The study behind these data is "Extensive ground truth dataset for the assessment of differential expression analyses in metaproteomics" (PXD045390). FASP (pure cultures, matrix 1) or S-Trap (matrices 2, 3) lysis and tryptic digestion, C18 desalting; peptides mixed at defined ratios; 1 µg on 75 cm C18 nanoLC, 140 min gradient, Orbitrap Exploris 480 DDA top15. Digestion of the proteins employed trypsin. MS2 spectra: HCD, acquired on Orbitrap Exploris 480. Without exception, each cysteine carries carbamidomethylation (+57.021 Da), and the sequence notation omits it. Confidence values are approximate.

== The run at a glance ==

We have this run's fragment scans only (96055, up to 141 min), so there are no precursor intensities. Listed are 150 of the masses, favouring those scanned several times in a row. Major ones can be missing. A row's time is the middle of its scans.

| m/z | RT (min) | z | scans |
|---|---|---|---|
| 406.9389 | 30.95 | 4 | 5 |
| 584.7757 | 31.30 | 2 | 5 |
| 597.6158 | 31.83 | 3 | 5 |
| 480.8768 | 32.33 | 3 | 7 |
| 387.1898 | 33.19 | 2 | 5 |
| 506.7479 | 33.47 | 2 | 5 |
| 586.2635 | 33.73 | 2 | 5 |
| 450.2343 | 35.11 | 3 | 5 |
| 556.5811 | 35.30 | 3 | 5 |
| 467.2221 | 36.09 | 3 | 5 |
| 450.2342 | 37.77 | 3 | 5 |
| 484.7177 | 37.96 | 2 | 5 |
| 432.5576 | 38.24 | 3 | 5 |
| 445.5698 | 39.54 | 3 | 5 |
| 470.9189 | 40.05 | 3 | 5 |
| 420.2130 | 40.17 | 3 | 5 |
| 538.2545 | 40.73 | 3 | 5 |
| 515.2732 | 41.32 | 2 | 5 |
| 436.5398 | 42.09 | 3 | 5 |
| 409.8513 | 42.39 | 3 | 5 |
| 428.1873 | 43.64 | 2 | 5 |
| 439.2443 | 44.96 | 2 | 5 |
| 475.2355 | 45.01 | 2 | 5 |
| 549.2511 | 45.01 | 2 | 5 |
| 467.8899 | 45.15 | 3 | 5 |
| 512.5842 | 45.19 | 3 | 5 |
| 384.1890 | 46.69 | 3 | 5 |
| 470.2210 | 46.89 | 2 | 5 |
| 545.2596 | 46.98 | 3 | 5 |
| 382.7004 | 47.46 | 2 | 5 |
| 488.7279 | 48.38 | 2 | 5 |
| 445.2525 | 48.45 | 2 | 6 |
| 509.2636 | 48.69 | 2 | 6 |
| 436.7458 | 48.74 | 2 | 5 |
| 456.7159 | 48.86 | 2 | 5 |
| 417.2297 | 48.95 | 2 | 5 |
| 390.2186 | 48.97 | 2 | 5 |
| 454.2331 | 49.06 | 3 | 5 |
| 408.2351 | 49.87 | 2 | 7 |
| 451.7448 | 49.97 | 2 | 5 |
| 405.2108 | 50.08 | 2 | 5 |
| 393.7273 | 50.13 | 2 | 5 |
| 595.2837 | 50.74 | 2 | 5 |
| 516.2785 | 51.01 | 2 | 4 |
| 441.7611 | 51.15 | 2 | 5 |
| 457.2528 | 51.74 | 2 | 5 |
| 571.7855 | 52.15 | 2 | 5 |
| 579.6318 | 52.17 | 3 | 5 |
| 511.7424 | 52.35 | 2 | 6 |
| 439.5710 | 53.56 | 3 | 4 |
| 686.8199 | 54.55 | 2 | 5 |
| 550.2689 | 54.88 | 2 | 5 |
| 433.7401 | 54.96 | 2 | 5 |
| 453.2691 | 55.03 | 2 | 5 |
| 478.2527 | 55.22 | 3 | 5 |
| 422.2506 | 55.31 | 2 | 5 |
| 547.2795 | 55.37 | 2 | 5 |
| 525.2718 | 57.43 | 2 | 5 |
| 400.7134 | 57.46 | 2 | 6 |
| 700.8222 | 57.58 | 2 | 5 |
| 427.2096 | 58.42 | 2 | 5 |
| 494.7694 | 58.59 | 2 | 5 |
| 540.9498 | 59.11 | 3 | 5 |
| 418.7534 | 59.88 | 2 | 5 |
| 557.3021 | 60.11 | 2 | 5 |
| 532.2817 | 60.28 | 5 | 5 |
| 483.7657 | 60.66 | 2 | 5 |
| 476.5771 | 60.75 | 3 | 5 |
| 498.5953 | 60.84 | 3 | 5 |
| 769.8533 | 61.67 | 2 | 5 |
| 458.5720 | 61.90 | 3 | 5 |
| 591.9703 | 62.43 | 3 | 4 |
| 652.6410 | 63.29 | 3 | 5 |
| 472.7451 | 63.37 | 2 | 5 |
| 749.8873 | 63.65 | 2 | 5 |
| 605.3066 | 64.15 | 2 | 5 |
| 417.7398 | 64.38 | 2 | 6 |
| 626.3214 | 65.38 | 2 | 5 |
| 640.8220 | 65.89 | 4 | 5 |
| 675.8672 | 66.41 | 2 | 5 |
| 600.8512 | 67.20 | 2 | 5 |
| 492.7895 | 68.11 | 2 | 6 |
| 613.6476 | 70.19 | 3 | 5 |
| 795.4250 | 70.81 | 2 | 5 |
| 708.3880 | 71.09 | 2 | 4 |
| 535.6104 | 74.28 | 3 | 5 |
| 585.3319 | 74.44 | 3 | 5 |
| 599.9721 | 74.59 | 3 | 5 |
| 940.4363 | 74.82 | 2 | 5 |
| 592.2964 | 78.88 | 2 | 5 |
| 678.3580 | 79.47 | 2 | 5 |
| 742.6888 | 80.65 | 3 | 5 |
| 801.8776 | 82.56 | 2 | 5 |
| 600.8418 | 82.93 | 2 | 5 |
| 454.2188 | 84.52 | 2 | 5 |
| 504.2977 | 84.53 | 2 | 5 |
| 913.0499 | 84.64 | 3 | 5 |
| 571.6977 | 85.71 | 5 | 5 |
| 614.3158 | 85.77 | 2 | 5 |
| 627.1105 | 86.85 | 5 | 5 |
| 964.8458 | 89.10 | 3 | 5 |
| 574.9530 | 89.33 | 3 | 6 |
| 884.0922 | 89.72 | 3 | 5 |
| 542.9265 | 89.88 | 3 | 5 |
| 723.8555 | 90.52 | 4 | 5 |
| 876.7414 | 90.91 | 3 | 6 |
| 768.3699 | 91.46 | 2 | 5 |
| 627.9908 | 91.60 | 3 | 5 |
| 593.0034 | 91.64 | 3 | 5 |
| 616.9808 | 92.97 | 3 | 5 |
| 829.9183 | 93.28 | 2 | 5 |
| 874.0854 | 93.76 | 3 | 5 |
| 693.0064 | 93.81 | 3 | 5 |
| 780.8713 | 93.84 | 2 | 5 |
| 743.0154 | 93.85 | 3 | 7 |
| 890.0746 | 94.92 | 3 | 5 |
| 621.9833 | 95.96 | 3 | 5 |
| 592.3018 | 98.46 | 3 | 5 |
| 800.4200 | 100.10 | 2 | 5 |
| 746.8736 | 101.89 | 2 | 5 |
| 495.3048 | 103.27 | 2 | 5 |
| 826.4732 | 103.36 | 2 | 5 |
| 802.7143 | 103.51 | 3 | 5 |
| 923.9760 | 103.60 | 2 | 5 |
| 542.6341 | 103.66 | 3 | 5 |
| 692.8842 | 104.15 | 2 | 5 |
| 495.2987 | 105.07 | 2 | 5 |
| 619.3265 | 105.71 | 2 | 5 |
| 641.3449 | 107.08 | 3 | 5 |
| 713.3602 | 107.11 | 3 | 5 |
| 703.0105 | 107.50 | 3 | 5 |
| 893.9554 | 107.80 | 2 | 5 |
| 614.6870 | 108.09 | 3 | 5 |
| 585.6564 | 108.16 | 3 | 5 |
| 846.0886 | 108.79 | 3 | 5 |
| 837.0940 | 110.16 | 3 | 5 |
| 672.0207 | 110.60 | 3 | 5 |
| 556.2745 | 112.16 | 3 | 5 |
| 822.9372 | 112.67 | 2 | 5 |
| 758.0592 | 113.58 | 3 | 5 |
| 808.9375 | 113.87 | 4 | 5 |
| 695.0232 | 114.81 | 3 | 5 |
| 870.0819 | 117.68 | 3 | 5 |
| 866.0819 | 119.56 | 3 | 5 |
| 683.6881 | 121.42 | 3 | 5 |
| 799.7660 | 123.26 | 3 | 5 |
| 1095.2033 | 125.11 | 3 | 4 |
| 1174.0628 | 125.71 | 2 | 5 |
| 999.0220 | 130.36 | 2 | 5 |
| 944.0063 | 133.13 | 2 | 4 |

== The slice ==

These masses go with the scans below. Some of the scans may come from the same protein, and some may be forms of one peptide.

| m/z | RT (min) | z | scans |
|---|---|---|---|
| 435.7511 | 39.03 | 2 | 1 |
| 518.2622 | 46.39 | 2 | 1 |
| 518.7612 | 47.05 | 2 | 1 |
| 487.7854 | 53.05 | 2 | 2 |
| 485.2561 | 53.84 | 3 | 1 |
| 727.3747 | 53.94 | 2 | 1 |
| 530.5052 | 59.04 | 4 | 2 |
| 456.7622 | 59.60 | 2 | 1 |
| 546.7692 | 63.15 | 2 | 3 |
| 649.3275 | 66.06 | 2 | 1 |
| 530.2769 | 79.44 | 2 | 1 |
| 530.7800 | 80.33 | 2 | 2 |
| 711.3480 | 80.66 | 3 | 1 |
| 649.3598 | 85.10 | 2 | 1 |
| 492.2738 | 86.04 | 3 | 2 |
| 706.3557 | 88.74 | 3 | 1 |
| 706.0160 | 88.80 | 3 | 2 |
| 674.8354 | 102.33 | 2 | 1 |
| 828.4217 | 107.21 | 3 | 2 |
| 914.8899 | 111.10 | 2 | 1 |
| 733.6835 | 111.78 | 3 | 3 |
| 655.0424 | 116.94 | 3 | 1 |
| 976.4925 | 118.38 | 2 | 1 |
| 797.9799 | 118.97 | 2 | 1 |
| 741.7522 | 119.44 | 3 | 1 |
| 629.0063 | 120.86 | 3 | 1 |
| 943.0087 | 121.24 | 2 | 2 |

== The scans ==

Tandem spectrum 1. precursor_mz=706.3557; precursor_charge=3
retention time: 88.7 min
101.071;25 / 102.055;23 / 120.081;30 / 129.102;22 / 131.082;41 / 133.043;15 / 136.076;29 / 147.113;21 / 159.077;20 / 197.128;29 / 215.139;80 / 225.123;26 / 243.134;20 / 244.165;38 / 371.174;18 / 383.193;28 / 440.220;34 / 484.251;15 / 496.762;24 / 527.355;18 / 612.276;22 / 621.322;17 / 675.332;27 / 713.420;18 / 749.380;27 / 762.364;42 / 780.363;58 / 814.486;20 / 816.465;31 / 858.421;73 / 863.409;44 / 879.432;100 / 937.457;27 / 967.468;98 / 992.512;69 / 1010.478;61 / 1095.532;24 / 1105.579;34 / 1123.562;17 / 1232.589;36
Peptide: ELGTPCLIHQPSYSMLNR picked at isotope +1
Probability correct: 90%
Alternative assignments: none in contention
Fragment assignments: y8 (967.47) | a2 (215.14) | y14++ (858.42) | y10 (1232.59) | imm(Y) (136.08) | b4-H2O (383.19) | y16++ (937.46) | int(PCLIHQ) (749.38) | b2-H2O (225.12) | imm(Q) (101.07) | y9 (1095.53) | a1 (102.06) | b2 (243.13) | int(PCL) (371.17) | int(PCLIH) (621.32) | imm(C(cam)) (133.04)

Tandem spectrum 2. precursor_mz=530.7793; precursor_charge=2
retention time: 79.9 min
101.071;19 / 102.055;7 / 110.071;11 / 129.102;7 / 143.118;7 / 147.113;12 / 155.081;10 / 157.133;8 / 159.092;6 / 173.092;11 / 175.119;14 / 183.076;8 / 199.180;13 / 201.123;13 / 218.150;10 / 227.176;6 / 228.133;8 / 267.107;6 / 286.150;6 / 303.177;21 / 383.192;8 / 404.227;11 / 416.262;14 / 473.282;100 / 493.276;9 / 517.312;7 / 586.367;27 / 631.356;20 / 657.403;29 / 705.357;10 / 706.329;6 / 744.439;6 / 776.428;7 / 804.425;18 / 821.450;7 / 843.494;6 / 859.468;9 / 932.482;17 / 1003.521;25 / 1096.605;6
Peptide: EADINLWAK picked at isotope +1
Probability correct: 99%
Alternative assignments: none in contention
Fragment assignments: y5 (631.36) | y2-NH3 (201.12) | y1 (147.11) | a2 (173.09) | y3 (404.23) | y2 (218.15) | y7 (859.47) | b2-H2O (183.08) | a1 (102.06) | y1-H2O (129.10) | y4 (517.31) | y6 (744.44) | imm(W) (159.09)

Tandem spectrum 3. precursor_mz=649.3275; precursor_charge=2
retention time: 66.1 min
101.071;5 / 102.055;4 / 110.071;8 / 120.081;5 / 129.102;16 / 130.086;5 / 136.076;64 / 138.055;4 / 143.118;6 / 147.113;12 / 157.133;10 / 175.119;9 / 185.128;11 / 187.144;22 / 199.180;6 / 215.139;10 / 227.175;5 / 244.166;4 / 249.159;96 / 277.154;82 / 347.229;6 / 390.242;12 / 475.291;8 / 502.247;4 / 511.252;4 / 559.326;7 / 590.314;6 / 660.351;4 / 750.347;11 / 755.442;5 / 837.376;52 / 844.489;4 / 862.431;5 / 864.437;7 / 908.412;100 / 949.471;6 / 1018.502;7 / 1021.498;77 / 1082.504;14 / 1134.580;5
Peptide: YLIASCDQSLK
Probability correct: 99%
Alternative assignments: none in contention
Fragment assignments: y8 (908.41) | a2 (249.16) | b2 (277.15) | y9 (1021.50) | imm(Y) (136.08) | y7 (837.38) | y1-H2O (129.10) | y1 (147.11) | b3 (390.24) | int(IA) (185.13) | y6 (750.35) | int(IA-CO) (157.13) | y4 (475.29) | y5 (590.31) | y3 (347.23) | int(LI-CO) (199.18) | y10 (1134.58) | y1-NH3 (130.09) | imm(Q) (101.07) | int(LI) (227.18) | y9-H2O++ (502.25) | y9++ (511.25)

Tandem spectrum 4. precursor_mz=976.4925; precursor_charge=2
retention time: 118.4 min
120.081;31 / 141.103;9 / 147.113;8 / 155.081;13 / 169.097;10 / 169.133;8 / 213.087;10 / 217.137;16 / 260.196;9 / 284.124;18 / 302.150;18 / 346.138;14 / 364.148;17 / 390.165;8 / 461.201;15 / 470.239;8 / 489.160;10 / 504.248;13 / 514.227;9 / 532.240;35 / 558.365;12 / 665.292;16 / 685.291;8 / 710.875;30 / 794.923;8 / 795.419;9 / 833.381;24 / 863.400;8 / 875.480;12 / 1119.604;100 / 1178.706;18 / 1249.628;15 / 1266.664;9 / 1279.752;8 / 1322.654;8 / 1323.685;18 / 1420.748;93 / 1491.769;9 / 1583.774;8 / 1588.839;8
Peptide: FTDPAPGFPFTTDQGILK
Probability correct: 99%
Alternative assignments: none in contention
Fragment assignments: y10 (1119.60) | y13 (1420.75) | b5 (532.24) | imm(F) (120.08) | y13++ (710.88) | b8 (833.38) | y12 (1323.69) | int(PGF) (302.15) | int(DPA) (284.12) | b3 (364.15) | b4 (461.20) | y11-NH3 (1249.63) | b3-H2O (346.14) | int(PG) (155.08) | a5 (504.25) | y5 (558.37) | y8 (875.48) | int(DP) (213.09) | int(PA) (169.10) | b5-H2O (514.23) | y14 (1491.77) | y11 (1266.66) | y15++ iso1 (795.42) | int(PA-CO) (141.10) | y2 (260.20) | y15++ (794.92) | y1 (147.11) | y15 (1588.84) | int(PAPGF) (470.24)

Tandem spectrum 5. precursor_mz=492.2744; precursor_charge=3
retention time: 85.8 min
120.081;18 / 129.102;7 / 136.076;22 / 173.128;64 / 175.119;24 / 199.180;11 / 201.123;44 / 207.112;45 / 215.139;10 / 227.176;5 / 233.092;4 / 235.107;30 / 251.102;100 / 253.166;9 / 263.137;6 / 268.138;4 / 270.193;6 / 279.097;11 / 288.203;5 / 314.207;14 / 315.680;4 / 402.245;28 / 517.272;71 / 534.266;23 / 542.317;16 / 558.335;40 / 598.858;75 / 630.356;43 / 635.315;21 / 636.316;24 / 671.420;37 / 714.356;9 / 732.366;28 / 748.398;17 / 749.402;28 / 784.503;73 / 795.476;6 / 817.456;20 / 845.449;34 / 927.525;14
Peptide: DYIRPSIIDNIR
Probability correct: 99%
Alternative assignments: none in contention
Fragment assignments: a2 (251.10) | y10++ (598.86) | y4 (517.27) | int(SI-CO) (173.13) | int(SI) (201.12) | y5 (630.36) | b7 (845.45) | y3 (402.25) | b6 (732.37) | y1 (175.12) | imm(Y) (136.08) | a7 (817.46) | y9++ (542.32) | y8 (927.53) | int(SII) (314.21) | b2 (279.10) | int(II-CO) (199.18) | b6-H2O (714.36) | y2-H2O (270.19) | int(II) (227.18) | y2 (288.20) | y5++ (315.68)

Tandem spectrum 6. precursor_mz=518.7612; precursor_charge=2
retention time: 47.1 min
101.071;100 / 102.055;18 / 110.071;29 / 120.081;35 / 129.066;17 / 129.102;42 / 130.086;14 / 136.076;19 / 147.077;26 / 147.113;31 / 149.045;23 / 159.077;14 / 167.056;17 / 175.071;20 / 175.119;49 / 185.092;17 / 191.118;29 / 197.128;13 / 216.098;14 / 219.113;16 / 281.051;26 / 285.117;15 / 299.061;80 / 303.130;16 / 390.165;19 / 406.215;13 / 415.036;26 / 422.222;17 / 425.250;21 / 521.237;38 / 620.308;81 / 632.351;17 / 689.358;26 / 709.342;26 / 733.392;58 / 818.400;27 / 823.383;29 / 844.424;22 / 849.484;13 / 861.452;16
Peptide: SSQIVDCVK picked at isotope +1
Probability correct: 99%
Alternative assignments: none in contention
Fragment assignments: imm(Q) (101.07) | y5 (620.31) | y6 (733.39) | y1-H2O (129.10) | y4 (521.24) | y1 (147.11) | a2 (147.08) | y7-NH3 (844.42) | b2 (175.07) | y7-H2O++ (422.22) | b3 (303.13) | y7 (861.45) | b3-H2O (285.12) | y1-NH3 (130.09) | y3 (406.22)

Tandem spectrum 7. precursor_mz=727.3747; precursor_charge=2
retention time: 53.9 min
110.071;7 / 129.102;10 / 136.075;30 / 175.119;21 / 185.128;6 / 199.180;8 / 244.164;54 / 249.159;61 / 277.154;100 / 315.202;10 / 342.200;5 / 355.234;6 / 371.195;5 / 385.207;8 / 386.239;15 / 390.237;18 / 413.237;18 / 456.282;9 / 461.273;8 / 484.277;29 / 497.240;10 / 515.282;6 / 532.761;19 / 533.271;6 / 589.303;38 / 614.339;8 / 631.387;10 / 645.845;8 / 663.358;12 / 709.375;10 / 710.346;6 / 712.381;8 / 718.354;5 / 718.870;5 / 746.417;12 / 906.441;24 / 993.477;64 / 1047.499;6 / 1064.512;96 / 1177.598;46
Relative to scan 3, this peptide measures about 156.09 Da heavier. Recurring here: scan 3's b2 and b3. Moved by the same mass: that scan's y4 to 631.39 (y5 here), y5 to 746.42 (y6 here), y6 to 906.44 (y7 here), y7 to 993.48 (y8 here), y8 to 1064.51 (y9 here).
Peptide: YLIASCDQSLKR
Probability correct: 99%
Alternative assignments: none in contention
Fragment assignments: b2 (277.15) | y9 (1064.51) | y8 (993.48) | a2 (249.16) | y10 (1177.60) | y10++ (589.30) | imm(Y) (136.08) | y7 (906.44) | y1 (175.12) | y9++ (532.76) | b3 (390.24) | y6 (746.42) | y5 (631.39) | y8++ (497.24) | y11++ (645.85) | b4 (461.27) | y9-NH3 (1047.50) | int(IA) (185.13) | precursor-NH3++ (718.87)

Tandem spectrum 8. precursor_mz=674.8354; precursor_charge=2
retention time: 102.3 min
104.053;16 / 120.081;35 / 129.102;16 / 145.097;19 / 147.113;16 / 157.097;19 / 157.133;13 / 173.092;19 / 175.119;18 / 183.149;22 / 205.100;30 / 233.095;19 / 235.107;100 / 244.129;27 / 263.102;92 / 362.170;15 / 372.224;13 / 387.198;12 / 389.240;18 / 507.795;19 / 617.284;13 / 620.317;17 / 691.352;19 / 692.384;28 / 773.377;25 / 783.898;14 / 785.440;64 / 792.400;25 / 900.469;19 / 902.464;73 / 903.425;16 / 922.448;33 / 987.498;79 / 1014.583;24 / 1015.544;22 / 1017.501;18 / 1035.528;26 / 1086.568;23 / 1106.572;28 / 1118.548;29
Peptide: DFVSDPDAILEK
Probability correct: 99%
Alternative assignments: none in contention
Fragment assignments: a2 (235.11) | b2 (263.10) | y9 (987.50) | y7 (785.44) | imm(F) (120.08) | y10 (1086.57) | y8 (900.47) | y3 (389.24) | y1 (147.11) | y1-H2O (129.10) | b3 (362.17)

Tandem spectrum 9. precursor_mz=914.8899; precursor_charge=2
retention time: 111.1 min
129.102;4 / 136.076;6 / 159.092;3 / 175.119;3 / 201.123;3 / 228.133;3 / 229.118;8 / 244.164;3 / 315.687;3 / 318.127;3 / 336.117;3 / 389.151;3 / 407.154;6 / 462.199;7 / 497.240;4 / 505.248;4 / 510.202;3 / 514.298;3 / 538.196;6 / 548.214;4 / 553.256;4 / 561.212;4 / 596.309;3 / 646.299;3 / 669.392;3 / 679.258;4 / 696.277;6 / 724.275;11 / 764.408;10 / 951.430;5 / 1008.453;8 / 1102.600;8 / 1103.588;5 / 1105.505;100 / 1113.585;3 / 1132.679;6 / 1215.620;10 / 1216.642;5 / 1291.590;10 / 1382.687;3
Peptide: AGYDMWPGPYGEWGSR
Probability correct: 90%
Alternative assignments: none in contention
Fragment assignments: y10 (1105.51) | b6 (724.28) | y11 (1291.59) | y9 (1008.45) | b5 (538.20) | imm(Y) (136.08) | b4 (407.15) | a6 (696.28) | y8 (951.43) | y4 (505.25) | y10++ (553.26) | y11++ (646.30) | y1 (175.12) | int(MW) (318.13) | imm(W) (159.09) | a5 (510.20) | int(GYD) (336.12)

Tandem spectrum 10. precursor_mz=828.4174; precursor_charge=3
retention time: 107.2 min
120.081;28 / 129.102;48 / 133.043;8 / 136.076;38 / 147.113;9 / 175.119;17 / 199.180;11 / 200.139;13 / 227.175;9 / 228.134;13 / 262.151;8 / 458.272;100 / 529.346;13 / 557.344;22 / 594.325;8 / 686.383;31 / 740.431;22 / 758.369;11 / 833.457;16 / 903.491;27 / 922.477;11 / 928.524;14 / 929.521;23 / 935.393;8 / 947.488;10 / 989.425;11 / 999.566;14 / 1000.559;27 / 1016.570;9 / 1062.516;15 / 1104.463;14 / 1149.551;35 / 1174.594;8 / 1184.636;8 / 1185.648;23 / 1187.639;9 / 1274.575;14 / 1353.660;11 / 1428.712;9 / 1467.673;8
Peptide: NLKPSSIYLNGFSDNFEVPVSR
Probability correct: 90%
Alternative assignments: none in contention
Fragment assignments: y4 (458.27) | imm(Y) (136.08) | y10 (1149.55) | y6 (686.38) | imm(F) (120.08) | b8 (903.49) | b7 (740.43) | y5 (557.34) | y1 (175.12) | y7 (833.46) | y9 (1062.52) | b9-NH3 (999.57) | a2 (200.14) | b2 (228.13) | y12 (1353.66) | y8 (947.49) | b9 (1016.57) | b11 (1187.64) | y13 (1467.67) | b11++ (594.33) | y2 (262.15)

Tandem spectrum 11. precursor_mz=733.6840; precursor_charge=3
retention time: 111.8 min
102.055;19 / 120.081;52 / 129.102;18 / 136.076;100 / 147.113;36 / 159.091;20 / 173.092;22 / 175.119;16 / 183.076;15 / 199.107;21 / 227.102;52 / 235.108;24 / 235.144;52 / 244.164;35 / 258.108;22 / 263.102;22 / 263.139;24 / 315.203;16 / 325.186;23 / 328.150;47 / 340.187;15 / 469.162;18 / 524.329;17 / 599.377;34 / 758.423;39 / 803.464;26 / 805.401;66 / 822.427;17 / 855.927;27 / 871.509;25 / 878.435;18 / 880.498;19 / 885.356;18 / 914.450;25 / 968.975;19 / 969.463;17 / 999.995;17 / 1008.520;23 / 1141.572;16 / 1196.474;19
Peptide: FDPETPLEETCGALDHIVR
Probability correct: 90%
Alternative assignments: none in contention
Fragment assignments: y14++ (805.40) | imm(F) (120.08) | int(PET) (328.15) | y15++ (855.93) | a2 (235.11) | b2 (263.10) | y17++ (968.98) | y8 (880.50) | imm(E) (102.06) | y4 (524.33) | y10 (1141.57) | y1 (175.12) | int(PLE) (340.19)

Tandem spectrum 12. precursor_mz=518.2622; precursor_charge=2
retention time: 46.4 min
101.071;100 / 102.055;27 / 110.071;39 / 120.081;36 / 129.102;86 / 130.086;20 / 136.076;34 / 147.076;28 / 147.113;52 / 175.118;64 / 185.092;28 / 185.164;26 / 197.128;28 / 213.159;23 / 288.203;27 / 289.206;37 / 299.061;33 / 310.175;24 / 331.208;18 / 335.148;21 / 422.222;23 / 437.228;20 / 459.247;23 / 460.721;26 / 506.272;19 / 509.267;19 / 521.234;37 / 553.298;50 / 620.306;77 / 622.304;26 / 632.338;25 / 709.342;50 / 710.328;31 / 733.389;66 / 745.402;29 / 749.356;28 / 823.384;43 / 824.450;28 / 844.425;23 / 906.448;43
Peptide: SSQIVDCVK
Probability correct: 99%
Alternative assignments: none in contention
Fragment assignments: imm(Q) (101.07) | y1-H2O (129.10) | y5 (620.31) | y6 (733.39) | y1 (147.11) | y4 (521.23) | a2 (147.08) | y7-H2O++ (422.22) | y7-NH3 (844.43) | y1-NH3 (130.09)

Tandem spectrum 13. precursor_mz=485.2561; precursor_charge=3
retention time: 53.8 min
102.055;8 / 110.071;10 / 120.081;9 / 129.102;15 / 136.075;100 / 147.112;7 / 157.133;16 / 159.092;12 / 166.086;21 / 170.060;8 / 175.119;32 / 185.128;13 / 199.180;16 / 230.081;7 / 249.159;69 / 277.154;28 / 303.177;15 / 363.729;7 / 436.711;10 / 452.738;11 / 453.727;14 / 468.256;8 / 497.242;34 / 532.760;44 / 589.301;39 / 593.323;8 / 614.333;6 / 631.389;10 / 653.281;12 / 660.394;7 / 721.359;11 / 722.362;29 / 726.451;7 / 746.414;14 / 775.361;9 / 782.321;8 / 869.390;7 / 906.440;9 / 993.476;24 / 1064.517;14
Same neutral mass as scan 7, in a different charge state and at about the same time. Recurring here: that scan's y5, y6, y7, y8, y8++, y9, y9++ and y10++.
Peptide: YLIASCDQSLKR
Probability correct: 99%
Alternative assignments: none in contention
Fragment assignments: imm(Y) (136.08) | a2 (249.16) | y9++ (532.76) | y10++ (589.30) | y8++ (497.24) | y1 (175.12) | b2 (277.15) | y8 (993.48) | int(IA-CO) (157.13) | y7++ (453.73) | y9 (1064.52) | y6 (746.41) | int(IA) (185.13) | y5 (631.39) | y7 (906.44)

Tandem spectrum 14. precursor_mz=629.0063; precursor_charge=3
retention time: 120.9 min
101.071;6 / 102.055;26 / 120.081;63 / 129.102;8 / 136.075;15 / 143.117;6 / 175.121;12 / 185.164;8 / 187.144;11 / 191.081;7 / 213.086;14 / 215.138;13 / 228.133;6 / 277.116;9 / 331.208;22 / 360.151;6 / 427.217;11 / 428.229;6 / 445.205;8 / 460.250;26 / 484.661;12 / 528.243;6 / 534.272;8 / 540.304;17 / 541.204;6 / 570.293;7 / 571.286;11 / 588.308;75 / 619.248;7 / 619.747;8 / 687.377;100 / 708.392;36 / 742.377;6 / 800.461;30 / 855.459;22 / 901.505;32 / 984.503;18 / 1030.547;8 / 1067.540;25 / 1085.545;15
Peptide: IPDTLPAFETLVQEGVR
Probability correct: 98%
Alternative assignments: none in contention
Fragment assignments: y6 (687.38) | y5 (588.31) | imm(F) (120.08) | b7 (708.39) | y8 (901.51) | y7 (800.46) | y4 (460.25) | imm(E) (102.06) | b10-H2O (1067.54) | b8 (855.46) | y3 (331.21) | b9 (984.50) | b5 (540.30) | b10 (1085.55) | int(PD) (213.09) | int(TL) (215.14) | y1 (175.12) | int(TL-CO) (187.14) | y5-NH3 (571.29) | b4 (427.22) | int(FE) (277.12) | int(PAFE) (445.21) | y9 (1030.55) | y5-H2O (570.29) | imm(Q) (101.07) | int(VQ) (228.13)

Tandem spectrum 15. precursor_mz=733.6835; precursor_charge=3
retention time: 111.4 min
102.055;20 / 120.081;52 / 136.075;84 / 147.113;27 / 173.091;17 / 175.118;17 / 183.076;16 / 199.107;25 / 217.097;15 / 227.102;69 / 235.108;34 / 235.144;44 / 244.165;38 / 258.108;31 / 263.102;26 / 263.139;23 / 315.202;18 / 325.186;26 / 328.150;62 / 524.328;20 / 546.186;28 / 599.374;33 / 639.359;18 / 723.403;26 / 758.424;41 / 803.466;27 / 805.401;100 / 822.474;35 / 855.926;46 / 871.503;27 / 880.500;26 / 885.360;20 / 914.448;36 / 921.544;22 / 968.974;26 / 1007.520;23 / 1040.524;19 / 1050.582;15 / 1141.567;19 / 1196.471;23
Same precursor as scan 11 and at about the same time. The peaks in common include that scan's b2, y1, y4, y8, y10, y14++, y15++ and y17++.
Peptide: FDPETPLEETCGALDHIVR
Probability correct: 99%
Alternative assignments: none in contention
Fragment assignments: y14++ (805.40) | int(PET) (328.15) | imm(F) (120.08) | y15++ (855.93) | a2 (235.11) | b2 (263.10) | y17++ (968.97) | y8 (880.50) | imm(E) (102.06) | y4 (524.33) | y10 (1141.57) | y9 (1040.52) | y5 (639.36) | y1 (175.12)
Probable co-eluting peptide: EAGIGSSSHSADDILAQLMAPK/3 at m/z 733.37, with y1 (147.11) | y2 (244.17) | b3 (258.11) | y3 (315.20) | y7 (758.42) | y8 (871.50)

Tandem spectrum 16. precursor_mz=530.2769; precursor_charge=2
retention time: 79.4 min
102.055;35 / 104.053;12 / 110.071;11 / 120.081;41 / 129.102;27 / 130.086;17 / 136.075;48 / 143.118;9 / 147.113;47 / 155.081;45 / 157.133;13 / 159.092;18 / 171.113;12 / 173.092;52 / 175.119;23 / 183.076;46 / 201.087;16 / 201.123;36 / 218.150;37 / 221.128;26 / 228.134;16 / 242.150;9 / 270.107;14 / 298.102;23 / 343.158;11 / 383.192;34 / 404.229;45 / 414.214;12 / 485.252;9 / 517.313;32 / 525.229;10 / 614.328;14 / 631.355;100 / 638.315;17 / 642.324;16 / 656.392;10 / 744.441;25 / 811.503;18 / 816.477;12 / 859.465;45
Peptide: EADINLWAK
Probability correct: 99%
Alternative assignments: none in contention
Fragment assignments: y5 (631.36) | a2 (173.09) | y1 (147.11) | b2-H2O (183.08) | y3 (404.23) | y7 (859.47) | y2 (218.15) | y2-NH3 (201.12) | a1 (102.06) | y4 (517.31) | y1-H2O (129.10) | y6 (744.44) | b3-H2O (298.10) | imm(W) (159.09) | y1-NH3 (130.09) | b6-H2O (638.32) | int(IN) (228.13) | b2 (201.09) | y5-NH3 (614.33) | int(NLW) (414.21) | int(DIN) (343.16) | b5-H2O (525.23) | int(NLWA) (485.25)

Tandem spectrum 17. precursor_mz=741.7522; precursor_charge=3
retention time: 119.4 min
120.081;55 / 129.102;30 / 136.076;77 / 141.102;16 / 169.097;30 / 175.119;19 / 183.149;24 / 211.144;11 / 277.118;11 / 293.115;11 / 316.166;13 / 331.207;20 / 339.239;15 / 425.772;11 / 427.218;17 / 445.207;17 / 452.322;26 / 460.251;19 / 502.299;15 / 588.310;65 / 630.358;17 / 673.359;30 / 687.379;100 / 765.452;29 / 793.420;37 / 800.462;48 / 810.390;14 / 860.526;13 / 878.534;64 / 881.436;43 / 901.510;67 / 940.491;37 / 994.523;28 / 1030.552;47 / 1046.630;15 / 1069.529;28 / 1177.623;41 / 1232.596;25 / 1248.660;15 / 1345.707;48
Relative to scan 14, this peptide measures about 338.24 Da heavier. The peaks in common include scan 14's y1, y3, y4, y5, y6, y7, y8 and y9. Shifted by that mass: that scan's b4 to 765.45 (b7 here), b5 to 878.53 (b8 here), b7 to 1046.63 (b10 here).
Peptide: PIKIPDTLPAFETLVQEGVR
Probability correct: 99%
Alternative assignments: none in contention
Fragment assignments: y6 (687.38) | y8 (901.51) | y5 (588.31) | b8 (878.53) | imm(F) (120.08) | y7 (800.46) | y12 (1345.71) | y9 (1030.55) | y10 (1177.62) | int(PA) (169.10) | y12++ (673.36) | b7 (765.45) | b4 (452.32) | a2 (183.15) | y3 (331.21) | y4 (460.25) | y1 (175.12) | int(IPDT) (427.22) | int(PAFE) (445.21) | int(PA-CO) (141.10) | b3 (339.24) | y11 (1248.66) | b10 (1046.63) | int(PAF) (316.17) | b8-H2O (860.53) | b2 (211.14) | int(FE) (277.12)
Probable co-eluting peptide: IGIADPDGAALYEFYQNGALK/3 at m/z 742.71, with y5 (502.30) | y6 (630.36) | y7 (793.42) | b10 (881.44) | y8 (940.49) | b11 (994.52) | y9 (1069.53) | y10 (1232.60)

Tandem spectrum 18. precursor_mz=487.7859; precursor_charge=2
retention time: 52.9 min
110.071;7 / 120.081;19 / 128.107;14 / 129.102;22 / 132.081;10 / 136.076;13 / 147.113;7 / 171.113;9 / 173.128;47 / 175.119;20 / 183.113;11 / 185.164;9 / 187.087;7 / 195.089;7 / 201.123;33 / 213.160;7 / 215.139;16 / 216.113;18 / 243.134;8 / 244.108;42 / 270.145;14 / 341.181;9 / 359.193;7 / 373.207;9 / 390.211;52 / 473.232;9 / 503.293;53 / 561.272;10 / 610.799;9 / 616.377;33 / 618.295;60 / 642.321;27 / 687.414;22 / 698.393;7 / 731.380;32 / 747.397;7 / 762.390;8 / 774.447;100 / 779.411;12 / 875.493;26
Peptide: VTSALIGASR
Probability correct: 99%
Alternative assignments: none in contention
Fragment assignments: y8 (774.45) | y5 (503.29) | y4 (390.21) | a2 (173.13) | y6 (616.38) | b2 (201.12) | y9 (875.49) | y7 (687.41) | y1 (175.12) | b3-H2O (270.15) | b2-H2O (183.11) | int(TSAL) (373.21) | int(IG) (171.11) | b4-H2O (341.18) | b4 (359.19)

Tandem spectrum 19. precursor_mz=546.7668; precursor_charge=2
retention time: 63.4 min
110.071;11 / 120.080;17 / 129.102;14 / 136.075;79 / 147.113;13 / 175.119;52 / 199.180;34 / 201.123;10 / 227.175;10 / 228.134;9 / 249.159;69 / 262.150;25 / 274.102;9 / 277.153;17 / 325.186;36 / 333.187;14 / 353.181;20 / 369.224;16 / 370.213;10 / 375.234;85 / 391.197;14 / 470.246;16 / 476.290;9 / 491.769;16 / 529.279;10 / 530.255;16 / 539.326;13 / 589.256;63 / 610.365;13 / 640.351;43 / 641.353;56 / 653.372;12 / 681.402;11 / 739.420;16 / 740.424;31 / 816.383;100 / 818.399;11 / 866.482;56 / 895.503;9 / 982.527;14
Peptide: YLGGIPDDSR
Probability correct: 99%
Alternative assignments: none in contention
Fragment assignments: y8 (816.38) | imm(Y) (136.08) | a2 (249.16) | y5 (589.26) | y1 (175.12) | int(GGIP) (325.19) | y2 (262.15) | b2 (277.15) | b4 (391.20) | int(LGG) (228.13)
Probable co-eluting peptide: ILGGAAAAVPPR/2 at m/z 546.83, with b2 (227.18) | y3 (369.22) | y5 (539.33) | y6 (610.37) | y7 (681.40) | y10 (866.48)

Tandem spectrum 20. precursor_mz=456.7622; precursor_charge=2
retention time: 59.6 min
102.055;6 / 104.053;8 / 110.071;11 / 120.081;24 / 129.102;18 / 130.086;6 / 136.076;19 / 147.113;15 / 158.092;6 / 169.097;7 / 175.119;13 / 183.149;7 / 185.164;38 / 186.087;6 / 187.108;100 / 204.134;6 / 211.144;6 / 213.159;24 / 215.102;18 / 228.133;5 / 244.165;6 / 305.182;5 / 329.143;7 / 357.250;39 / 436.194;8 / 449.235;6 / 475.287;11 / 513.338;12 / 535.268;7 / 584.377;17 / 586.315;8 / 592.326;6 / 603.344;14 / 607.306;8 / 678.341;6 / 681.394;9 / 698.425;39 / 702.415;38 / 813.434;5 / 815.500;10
Peptide: DVNAGVPIK
Probability correct: 99%
Alternative assignments: none in contention
Fragment assignments: a2 (187.11) | y3 (357.25) | y7 (698.43) | y1-H2O (129.10) | b2 (215.10) | y6 (584.38) | y1 (147.11) | y5 (513.34) | y7-NH3 (681.39) | int(PI-CO) (183.15) | b3 (329.14) | int(NA-CO) (158.09) | int(PI) (211.14) | y1-NH3 (130.09) | int(NA) (186.09) | int(AGV) (228.13)
Probable co-eluting peptide: MPHLLVAGTTGSGK/3 at m/z 456.92, with y2 (204.13) | y5 (449.24) | b5 (592.33) | y7 (607.31) | y8 (678.34)

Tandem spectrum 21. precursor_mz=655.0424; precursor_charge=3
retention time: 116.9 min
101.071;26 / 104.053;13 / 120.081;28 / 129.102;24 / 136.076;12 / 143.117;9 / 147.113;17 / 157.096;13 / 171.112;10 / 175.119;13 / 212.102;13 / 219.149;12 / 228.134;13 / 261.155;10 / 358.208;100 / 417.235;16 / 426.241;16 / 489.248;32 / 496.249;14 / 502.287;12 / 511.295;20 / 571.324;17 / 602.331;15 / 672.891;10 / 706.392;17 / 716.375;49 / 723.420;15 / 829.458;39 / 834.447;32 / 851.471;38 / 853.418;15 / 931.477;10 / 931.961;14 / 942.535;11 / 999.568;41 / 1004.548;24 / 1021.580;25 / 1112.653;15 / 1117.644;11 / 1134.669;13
Peptide: QDIRPLQIGLLNLMPNK
Probability correct: 99%
Alternative assignments: none in contention
Fragment assignments: y3 (358.21) | y6 (716.38) | y9 (999.57) | y7 (829.46) | b7 (851.47) | b7-NH3 (834.45) | y4 (489.25) | a1 (101.07) | b9 (1021.58) | y1-H2O (129.10) | b9-NH3 (1004.55) | b9++ (511.30) | b6-NH3 (706.39) | y1 (147.11) | b7++ (426.24) | b7-H2O++ (417.24) | y5 (602.33) | b6 (723.42) | y10 (1112.65) | b4-NH3 (496.25) | int(PN) (212.10) | b10 (1134.67) | int(LN) (228.13) | imm(M) (104.05) | b9-H2O++ (502.29) | b10-NH3 (1117.64) | y8 (942.54) | int(IG) (171.11) | y2 (261.16) | b12-NH3++ (672.89) | int(IG-CO) (143.12)

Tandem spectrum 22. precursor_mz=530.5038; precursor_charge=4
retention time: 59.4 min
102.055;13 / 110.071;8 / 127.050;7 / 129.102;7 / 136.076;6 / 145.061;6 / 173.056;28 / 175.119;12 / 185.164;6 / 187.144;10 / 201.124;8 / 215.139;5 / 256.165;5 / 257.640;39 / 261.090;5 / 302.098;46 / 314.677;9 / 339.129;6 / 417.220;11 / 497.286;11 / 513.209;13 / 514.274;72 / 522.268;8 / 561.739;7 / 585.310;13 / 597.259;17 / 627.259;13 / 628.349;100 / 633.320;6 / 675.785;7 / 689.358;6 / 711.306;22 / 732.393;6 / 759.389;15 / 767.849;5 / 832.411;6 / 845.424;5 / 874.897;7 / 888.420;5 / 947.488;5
Peptide: MPHNYFPHNDPALAPQNR
Probability correct: 90%
Alternative assignments: none in contention
Fragment assignments: y4 (514.27) | y4++ (257.64) | b12++ (711.31) | b10++ (627.26) | y5 (585.31) | y1 (175.12) | y3 (417.22) | imm(H) (110.07) | b11++ (675.79) | imm(Y) (136.08) | int(ALA) (256.17) | b13++ (767.85)

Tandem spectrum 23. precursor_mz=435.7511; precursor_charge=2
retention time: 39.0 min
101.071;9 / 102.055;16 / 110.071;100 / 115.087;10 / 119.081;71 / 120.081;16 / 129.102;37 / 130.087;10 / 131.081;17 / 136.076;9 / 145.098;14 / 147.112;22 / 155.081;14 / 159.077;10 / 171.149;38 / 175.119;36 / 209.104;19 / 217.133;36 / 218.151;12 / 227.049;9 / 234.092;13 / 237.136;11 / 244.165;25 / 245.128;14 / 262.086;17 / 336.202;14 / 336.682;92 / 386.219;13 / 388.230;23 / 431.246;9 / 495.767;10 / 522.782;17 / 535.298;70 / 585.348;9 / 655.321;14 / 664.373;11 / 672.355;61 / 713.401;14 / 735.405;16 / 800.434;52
Peptide: VVHFVNR
Probability correct: 98%
Alternative assignments: none in contention
Fragment assignments: imm(H) (110.07) | y5++ (336.68) | y4 (535.30) | y5 (672.36) | a2 (171.15) | y1 (175.12) | y3 (388.23) | imm(F) (120.08) | b3 (336.20) | y6++ (386.22) | int(VH) (237.14)

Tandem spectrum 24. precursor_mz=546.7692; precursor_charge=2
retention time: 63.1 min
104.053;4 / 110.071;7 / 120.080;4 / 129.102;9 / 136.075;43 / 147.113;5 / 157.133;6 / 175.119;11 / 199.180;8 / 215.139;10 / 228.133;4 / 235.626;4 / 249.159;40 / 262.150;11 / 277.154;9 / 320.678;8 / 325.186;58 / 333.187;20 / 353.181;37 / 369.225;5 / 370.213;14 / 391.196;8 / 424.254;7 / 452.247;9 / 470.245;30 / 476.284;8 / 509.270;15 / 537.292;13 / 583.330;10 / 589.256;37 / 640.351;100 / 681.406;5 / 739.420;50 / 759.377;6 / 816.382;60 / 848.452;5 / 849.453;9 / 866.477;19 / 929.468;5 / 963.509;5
Same precursor as scan 19 and at about the same time. The peaks in common include that scan's b2, b4, y1, y2, y5 and y8.
Peptide: YLGGIPDDSR
Probability correct: 99%
Alternative assignments: none in contention
Fragment assignments: y8 (816.38) | int(GGIP) (325.19) | imm(Y) (136.08) | a2 (249.16) | y5 (589.26) | y1 (175.12) | y2 (262.15) | b2 (277.15) | b4 (391.20) | y9 (929.47) | int(LGG) (228.13)

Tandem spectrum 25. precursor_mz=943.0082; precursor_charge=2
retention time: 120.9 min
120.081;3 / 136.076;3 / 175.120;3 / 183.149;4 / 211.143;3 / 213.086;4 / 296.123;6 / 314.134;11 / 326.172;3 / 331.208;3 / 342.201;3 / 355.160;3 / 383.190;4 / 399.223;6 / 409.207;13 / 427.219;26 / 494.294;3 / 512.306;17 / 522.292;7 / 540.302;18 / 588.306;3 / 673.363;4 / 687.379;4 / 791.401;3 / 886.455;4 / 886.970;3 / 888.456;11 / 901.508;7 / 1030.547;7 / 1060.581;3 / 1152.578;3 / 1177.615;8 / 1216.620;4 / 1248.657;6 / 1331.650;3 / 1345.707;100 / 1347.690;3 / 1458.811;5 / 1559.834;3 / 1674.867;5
The same neutral mass as scan 14, in a different charge state and at about the same time. Shared peaks include scan 14's b4, b5, y1, y3, y5, y6, y8 and y9.
Peptide: IPDTLPAFETLVQEGVR
Probability correct: 99%
Alternative assignments: none in contention
Fragment assignments: y12 (1345.71) | b4 (427.22) | b5 (540.30) | a5 (512.31) | b4-H2O (409.21) | int(PDT) (314.13) | y10 (1177.62) | b5-H2O (522.29) | y9 (1030.55) | y8 (901.51) | a4 (399.22) | int(PDT-H2O) (296.12) | y11 (1248.66) | y13 (1458.81) | y15 (1674.87) | int(PD) (213.09) | y12++ (673.36) | y16++ (886.46) | a2 (183.15) | y6 (687.38) | y5 (588.31) | y1 (175.12) | y3 (331.21) | b2 (211.14) | b3 (326.17) | y14 (1559.83) | imm(F) (120.08)

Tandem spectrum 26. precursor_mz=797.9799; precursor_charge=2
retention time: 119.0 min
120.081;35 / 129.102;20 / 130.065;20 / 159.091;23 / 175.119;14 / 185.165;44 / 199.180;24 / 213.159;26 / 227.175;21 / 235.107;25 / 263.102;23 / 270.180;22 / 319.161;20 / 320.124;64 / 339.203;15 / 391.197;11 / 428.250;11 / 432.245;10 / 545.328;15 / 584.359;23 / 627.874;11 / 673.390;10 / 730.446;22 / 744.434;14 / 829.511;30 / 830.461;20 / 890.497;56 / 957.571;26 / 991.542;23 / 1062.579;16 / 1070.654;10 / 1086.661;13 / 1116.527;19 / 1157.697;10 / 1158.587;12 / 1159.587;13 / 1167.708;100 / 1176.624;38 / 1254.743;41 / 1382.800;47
Peptide: LVGASPLQVELSLIR
Probability correct: 99%
Alternative assignments: none in contention
Fragment assignments: y10 (1167.71) | y13 (1382.80) | a2 (185.17) | y11 (1254.74) | y7 (829.51) | b2 (213.16) | y8 (957.57) | int(LI-CO) (199.18) | y10++ (584.36) | b3 (270.18) | y6 (730.45) | int(LI) (227.18) | int(PLQ) (339.20) | y1 (175.12) | b5 (428.25) | y11++ (627.87) | y9 (1070.65)

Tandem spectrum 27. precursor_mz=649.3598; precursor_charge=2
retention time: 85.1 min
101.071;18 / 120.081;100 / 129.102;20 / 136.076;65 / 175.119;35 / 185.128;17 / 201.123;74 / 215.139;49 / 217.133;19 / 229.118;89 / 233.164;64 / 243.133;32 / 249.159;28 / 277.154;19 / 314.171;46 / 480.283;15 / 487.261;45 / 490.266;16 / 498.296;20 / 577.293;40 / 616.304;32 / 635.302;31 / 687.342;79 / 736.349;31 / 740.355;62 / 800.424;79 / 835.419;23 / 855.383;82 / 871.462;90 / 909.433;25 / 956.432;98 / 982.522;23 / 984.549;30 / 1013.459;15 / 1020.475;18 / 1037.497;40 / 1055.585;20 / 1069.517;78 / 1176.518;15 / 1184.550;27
Peptide: ELALALAEPQSR
Probability correct: 99%
Alternative assignments: none in contention
Fragment assignments: y8 (871.46) | y6 (687.34) | y7 (800.42) | a2 (215.14) | b3 (314.17) | y4 (487.26) | y1 (175.12) | y5 (616.30) | b2 (243.13) | y9 (984.55) | b5 (498.30) | y10 (1055.59) | imm(Q) (101.07) | b5-H2O (480.28)
Probable co-eluting peptide: LDLTDYSVTDR/2 at m/z 649.32, with b2 (229.12) | y5 (577.29) | y6 (740.36) | y7 (855.38) | y8 (956.43) | y9 (1069.52)

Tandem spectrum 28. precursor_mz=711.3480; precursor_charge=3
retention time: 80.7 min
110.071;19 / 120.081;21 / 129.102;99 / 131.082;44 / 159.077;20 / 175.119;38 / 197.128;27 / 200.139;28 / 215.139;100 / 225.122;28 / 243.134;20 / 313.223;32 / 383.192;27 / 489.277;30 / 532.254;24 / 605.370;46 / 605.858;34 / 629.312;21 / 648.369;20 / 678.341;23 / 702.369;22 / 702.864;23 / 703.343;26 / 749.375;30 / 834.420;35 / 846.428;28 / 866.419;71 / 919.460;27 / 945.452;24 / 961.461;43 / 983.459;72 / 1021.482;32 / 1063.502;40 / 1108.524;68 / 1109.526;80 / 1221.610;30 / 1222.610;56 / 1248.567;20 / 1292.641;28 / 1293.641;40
Peptide: ELGTPCLIHQPSYSM[+15.9949]LNR
Probability correct: 90%
Alternative assignments: none in contention
Fragment assignments: a2 (215.14) | y8 (983.46) | y14++ (866.42) | y1 (175.12) | y14-CH4SO++ (834.42) | int(PCLIHQ) (749.38) | b2-H2O (225.12) | b4-H2O (383.19) | y8-CH4SO (919.46) | y16++ (945.45) | y4-NH3 (532.25) | y10 (1248.57) | b2 (243.13) | imm(H) (110.07)
Probable co-eluting peptide: KAIFDEIDNSLR/2 at m/z 710.88, with b2 (200.14) | b3 (313.22) | y4 (489.28) | y7 (846.43) | y8 (961.46) | y9 (1108.52) | y10 (1221.61) | y11 (1292.64)

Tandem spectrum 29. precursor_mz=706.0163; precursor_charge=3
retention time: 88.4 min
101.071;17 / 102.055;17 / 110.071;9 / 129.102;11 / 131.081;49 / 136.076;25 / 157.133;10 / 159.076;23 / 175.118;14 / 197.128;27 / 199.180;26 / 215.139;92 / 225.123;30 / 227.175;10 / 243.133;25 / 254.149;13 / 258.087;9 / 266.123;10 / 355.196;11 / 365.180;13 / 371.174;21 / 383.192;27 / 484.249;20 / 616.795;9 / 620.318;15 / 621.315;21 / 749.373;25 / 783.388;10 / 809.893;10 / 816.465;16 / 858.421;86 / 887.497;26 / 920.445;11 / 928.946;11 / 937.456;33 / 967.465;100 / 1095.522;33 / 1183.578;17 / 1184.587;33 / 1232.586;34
Relative to scan 28, the neutral mass is about 16.00 Da lighter. The peaks in common include scan 28's b2 and y1. Shifted by that mass, divided by the ion's charge: scan 28's y8 to 967.47, y10 to 1232.59, y14++ to 858.42, y16++ to 937.46.
Peptide: ELGTPCLIHQPSYSMLNR
Probability correct: 99%
Alternative assignments: none in contention
Fragment assignments: y8 (967.47) | a2 (215.14) | y14++ (858.42) | int(GT-CO) (131.08) | y10 (1232.59) | y16++ (937.46) | y9 (1095.52) | b2-H2O (225.12) | b4-H2O (383.19) | int(LI-CO) (199.18) | imm(Y) (136.08) | int(PCLIHQ) (749.37) | b2 (243.13) | int(GT) (159.08) | int(PCL) (371.17) | int(PCLIH) (621.32) | a1 (102.06) | imm(Q) (101.07) | y5 (620.32) | y1 (175.12) | y16-NH3++ (928.95) | int(HQ) (266.12) | y13++ (809.89) | y6 (783.39) | int(LI) (227.18) | y10++ (616.80) | imm(H) (110.07)

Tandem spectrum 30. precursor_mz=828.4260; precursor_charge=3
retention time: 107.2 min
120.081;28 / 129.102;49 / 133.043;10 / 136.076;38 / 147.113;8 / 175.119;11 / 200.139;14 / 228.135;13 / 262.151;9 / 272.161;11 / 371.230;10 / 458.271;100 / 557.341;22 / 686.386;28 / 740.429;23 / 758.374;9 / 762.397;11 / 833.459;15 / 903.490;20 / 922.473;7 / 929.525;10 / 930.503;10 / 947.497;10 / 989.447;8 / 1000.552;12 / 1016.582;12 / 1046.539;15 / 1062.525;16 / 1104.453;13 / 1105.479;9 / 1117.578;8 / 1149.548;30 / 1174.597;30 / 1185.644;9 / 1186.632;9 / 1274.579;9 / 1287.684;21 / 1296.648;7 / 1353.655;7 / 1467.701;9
The same precursor as scan 10 and at about the same time. The peaks in common include scan 10's y5, y6, y7, y8, y9, y10, y12 and y13.
Peptide: NLKPSSIYLNGFSDNFEVPVSR
Probability correct: 99%
Alternative assignments: none in contention
Fragment assignments: y4 (458.27) | imm(Y) (136.08) | y10 (1149.55) | y6 (686.39) | imm(F) (120.08) | b7 (740.43) | y5 (557.34) | b8 (903.49) | y9 (1062.53) | y7 (833.46) | a2 (200.14) | b2 (228.14) | b9 (1016.58) | y1 (175.12) | y8 (947.50) | y2 (262.15) | y13 (1467.70) | y12 (1353.66) | y11 (1296.65)

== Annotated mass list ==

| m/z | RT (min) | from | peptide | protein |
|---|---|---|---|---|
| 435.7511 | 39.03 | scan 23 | VVHFVNR | MarR family transcriptional regulator (Q1MDN4) |
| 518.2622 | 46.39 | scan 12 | SSQIVDCVK | Oxidoreductase protein (Q1MFJ5) |
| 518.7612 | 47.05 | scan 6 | SSQIVDCVK picked at isotope +1 | Oxidoreductase protein (Q1MFJ5) |
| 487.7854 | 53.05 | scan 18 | VTSALIGASR | Oxidoreductase protein (Q1MFJ5) |
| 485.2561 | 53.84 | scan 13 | YLIASCDQSLKR | Oxidoreductase protein (Q1MFJ5) |
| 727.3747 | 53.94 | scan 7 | YLIASCDQSLKR | Oxidoreductase protein (Q1MFJ5) |
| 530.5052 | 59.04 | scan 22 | MPHNYFPHNDPALAPQNR | metAA |
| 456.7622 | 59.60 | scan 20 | DVNAGVPIK | metAA |
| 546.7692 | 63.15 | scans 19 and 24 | YLGGIPDDSR | Oxidoreductase protein (Q1MFJ5) |
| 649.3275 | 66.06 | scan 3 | YLIASCDQSLK | Oxidoreductase protein (Q1MFJ5) |
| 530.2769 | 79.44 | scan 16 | EADINLWAK | Oxidoreductase protein (Q1MFJ5) |
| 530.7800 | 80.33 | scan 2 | EADINLWAK picked at isotope +1 | Oxidoreductase protein (Q1MFJ5) |
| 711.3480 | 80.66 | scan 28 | ELGTPCLIHQPSYSM[+15.9949]LNR | Oxidoreductase protein (Q1MFJ5) |
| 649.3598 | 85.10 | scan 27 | ELALALAEPQSR | MarR family transcriptional regulator (Q1MDN4) |
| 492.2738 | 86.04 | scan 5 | DYIRPSIIDNIR | Oxidoreductase protein (Q1MFJ5) |
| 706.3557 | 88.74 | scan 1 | ELGTPCLIHQPSYSMLNR picked at isotope +1 | Oxidoreductase protein (Q1MFJ5) |
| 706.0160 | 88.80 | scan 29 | ELGTPCLIHQPSYSMLNR | Oxidoreductase protein (Q1MFJ5) |
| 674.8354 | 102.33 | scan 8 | DFVSDPDAILEK | MarR family transcriptional regulator (Q1MDN4) |
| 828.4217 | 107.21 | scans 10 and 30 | NLKPSSIYLNGFSDNFEVPVSR | metAA |
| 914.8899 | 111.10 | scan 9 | AGYDMWPGPYGEWGSR | Oxidoreductase protein (Q1MFJ5) |
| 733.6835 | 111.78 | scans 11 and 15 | FDPETPLEETCGALDHIVR | Oxidoreductase protein (Q1MFJ5) |
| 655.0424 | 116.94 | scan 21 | QDIRPLQIGLLNLMPNK | metAA |
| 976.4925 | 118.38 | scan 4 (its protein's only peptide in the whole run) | FTDPAPGFPFTTDQGILK | Glycosyl hydrolase (Q1MCM5) (rests on one peptide) |
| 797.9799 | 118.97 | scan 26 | LVGASPLQVELSLIR | metAA |
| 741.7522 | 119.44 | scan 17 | PIKIPDTLPAFETLVQEGVR | metAA |
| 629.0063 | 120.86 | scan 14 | IPDTLPAFETLVQEGVR | metAA |
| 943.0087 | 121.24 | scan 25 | IPDTLPAFETLVQEGVR | metAA |

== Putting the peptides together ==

- Scans 1, 2, 3, 5, 6, 7, 9, 11, 12, 13, 15, 16, 18, 19, 24, 28 and 29: 10 peptides of Oxidoreductase protein (RL2789, Q1MFJ5, Rhizobium johnstonii). These scans cover residues 98-113, 115-126, 140-158, 184-201, 234-243, 253-264, 291-309 and 330-338 of its 343 residues.
- Scans 8, 23 and 27: 3 peptides of MarR family transcriptional regulator (RL3455, Q1MDN4, Rhizobium johnstonii). These scans cover residues 21-32, 42-48 and 103-114 of its 145 residues.
- Scans 10, 14, 17, 20, 21, 22, 25, 26 and 30: 7 peptides of Homoserine O-acetyltransferase (metAA, Q1MAE9, Rhizobium johnstonii). These scans cover residues 2-21, 31-47, 57-71, 172-193 and 250-276 of its 307 residues.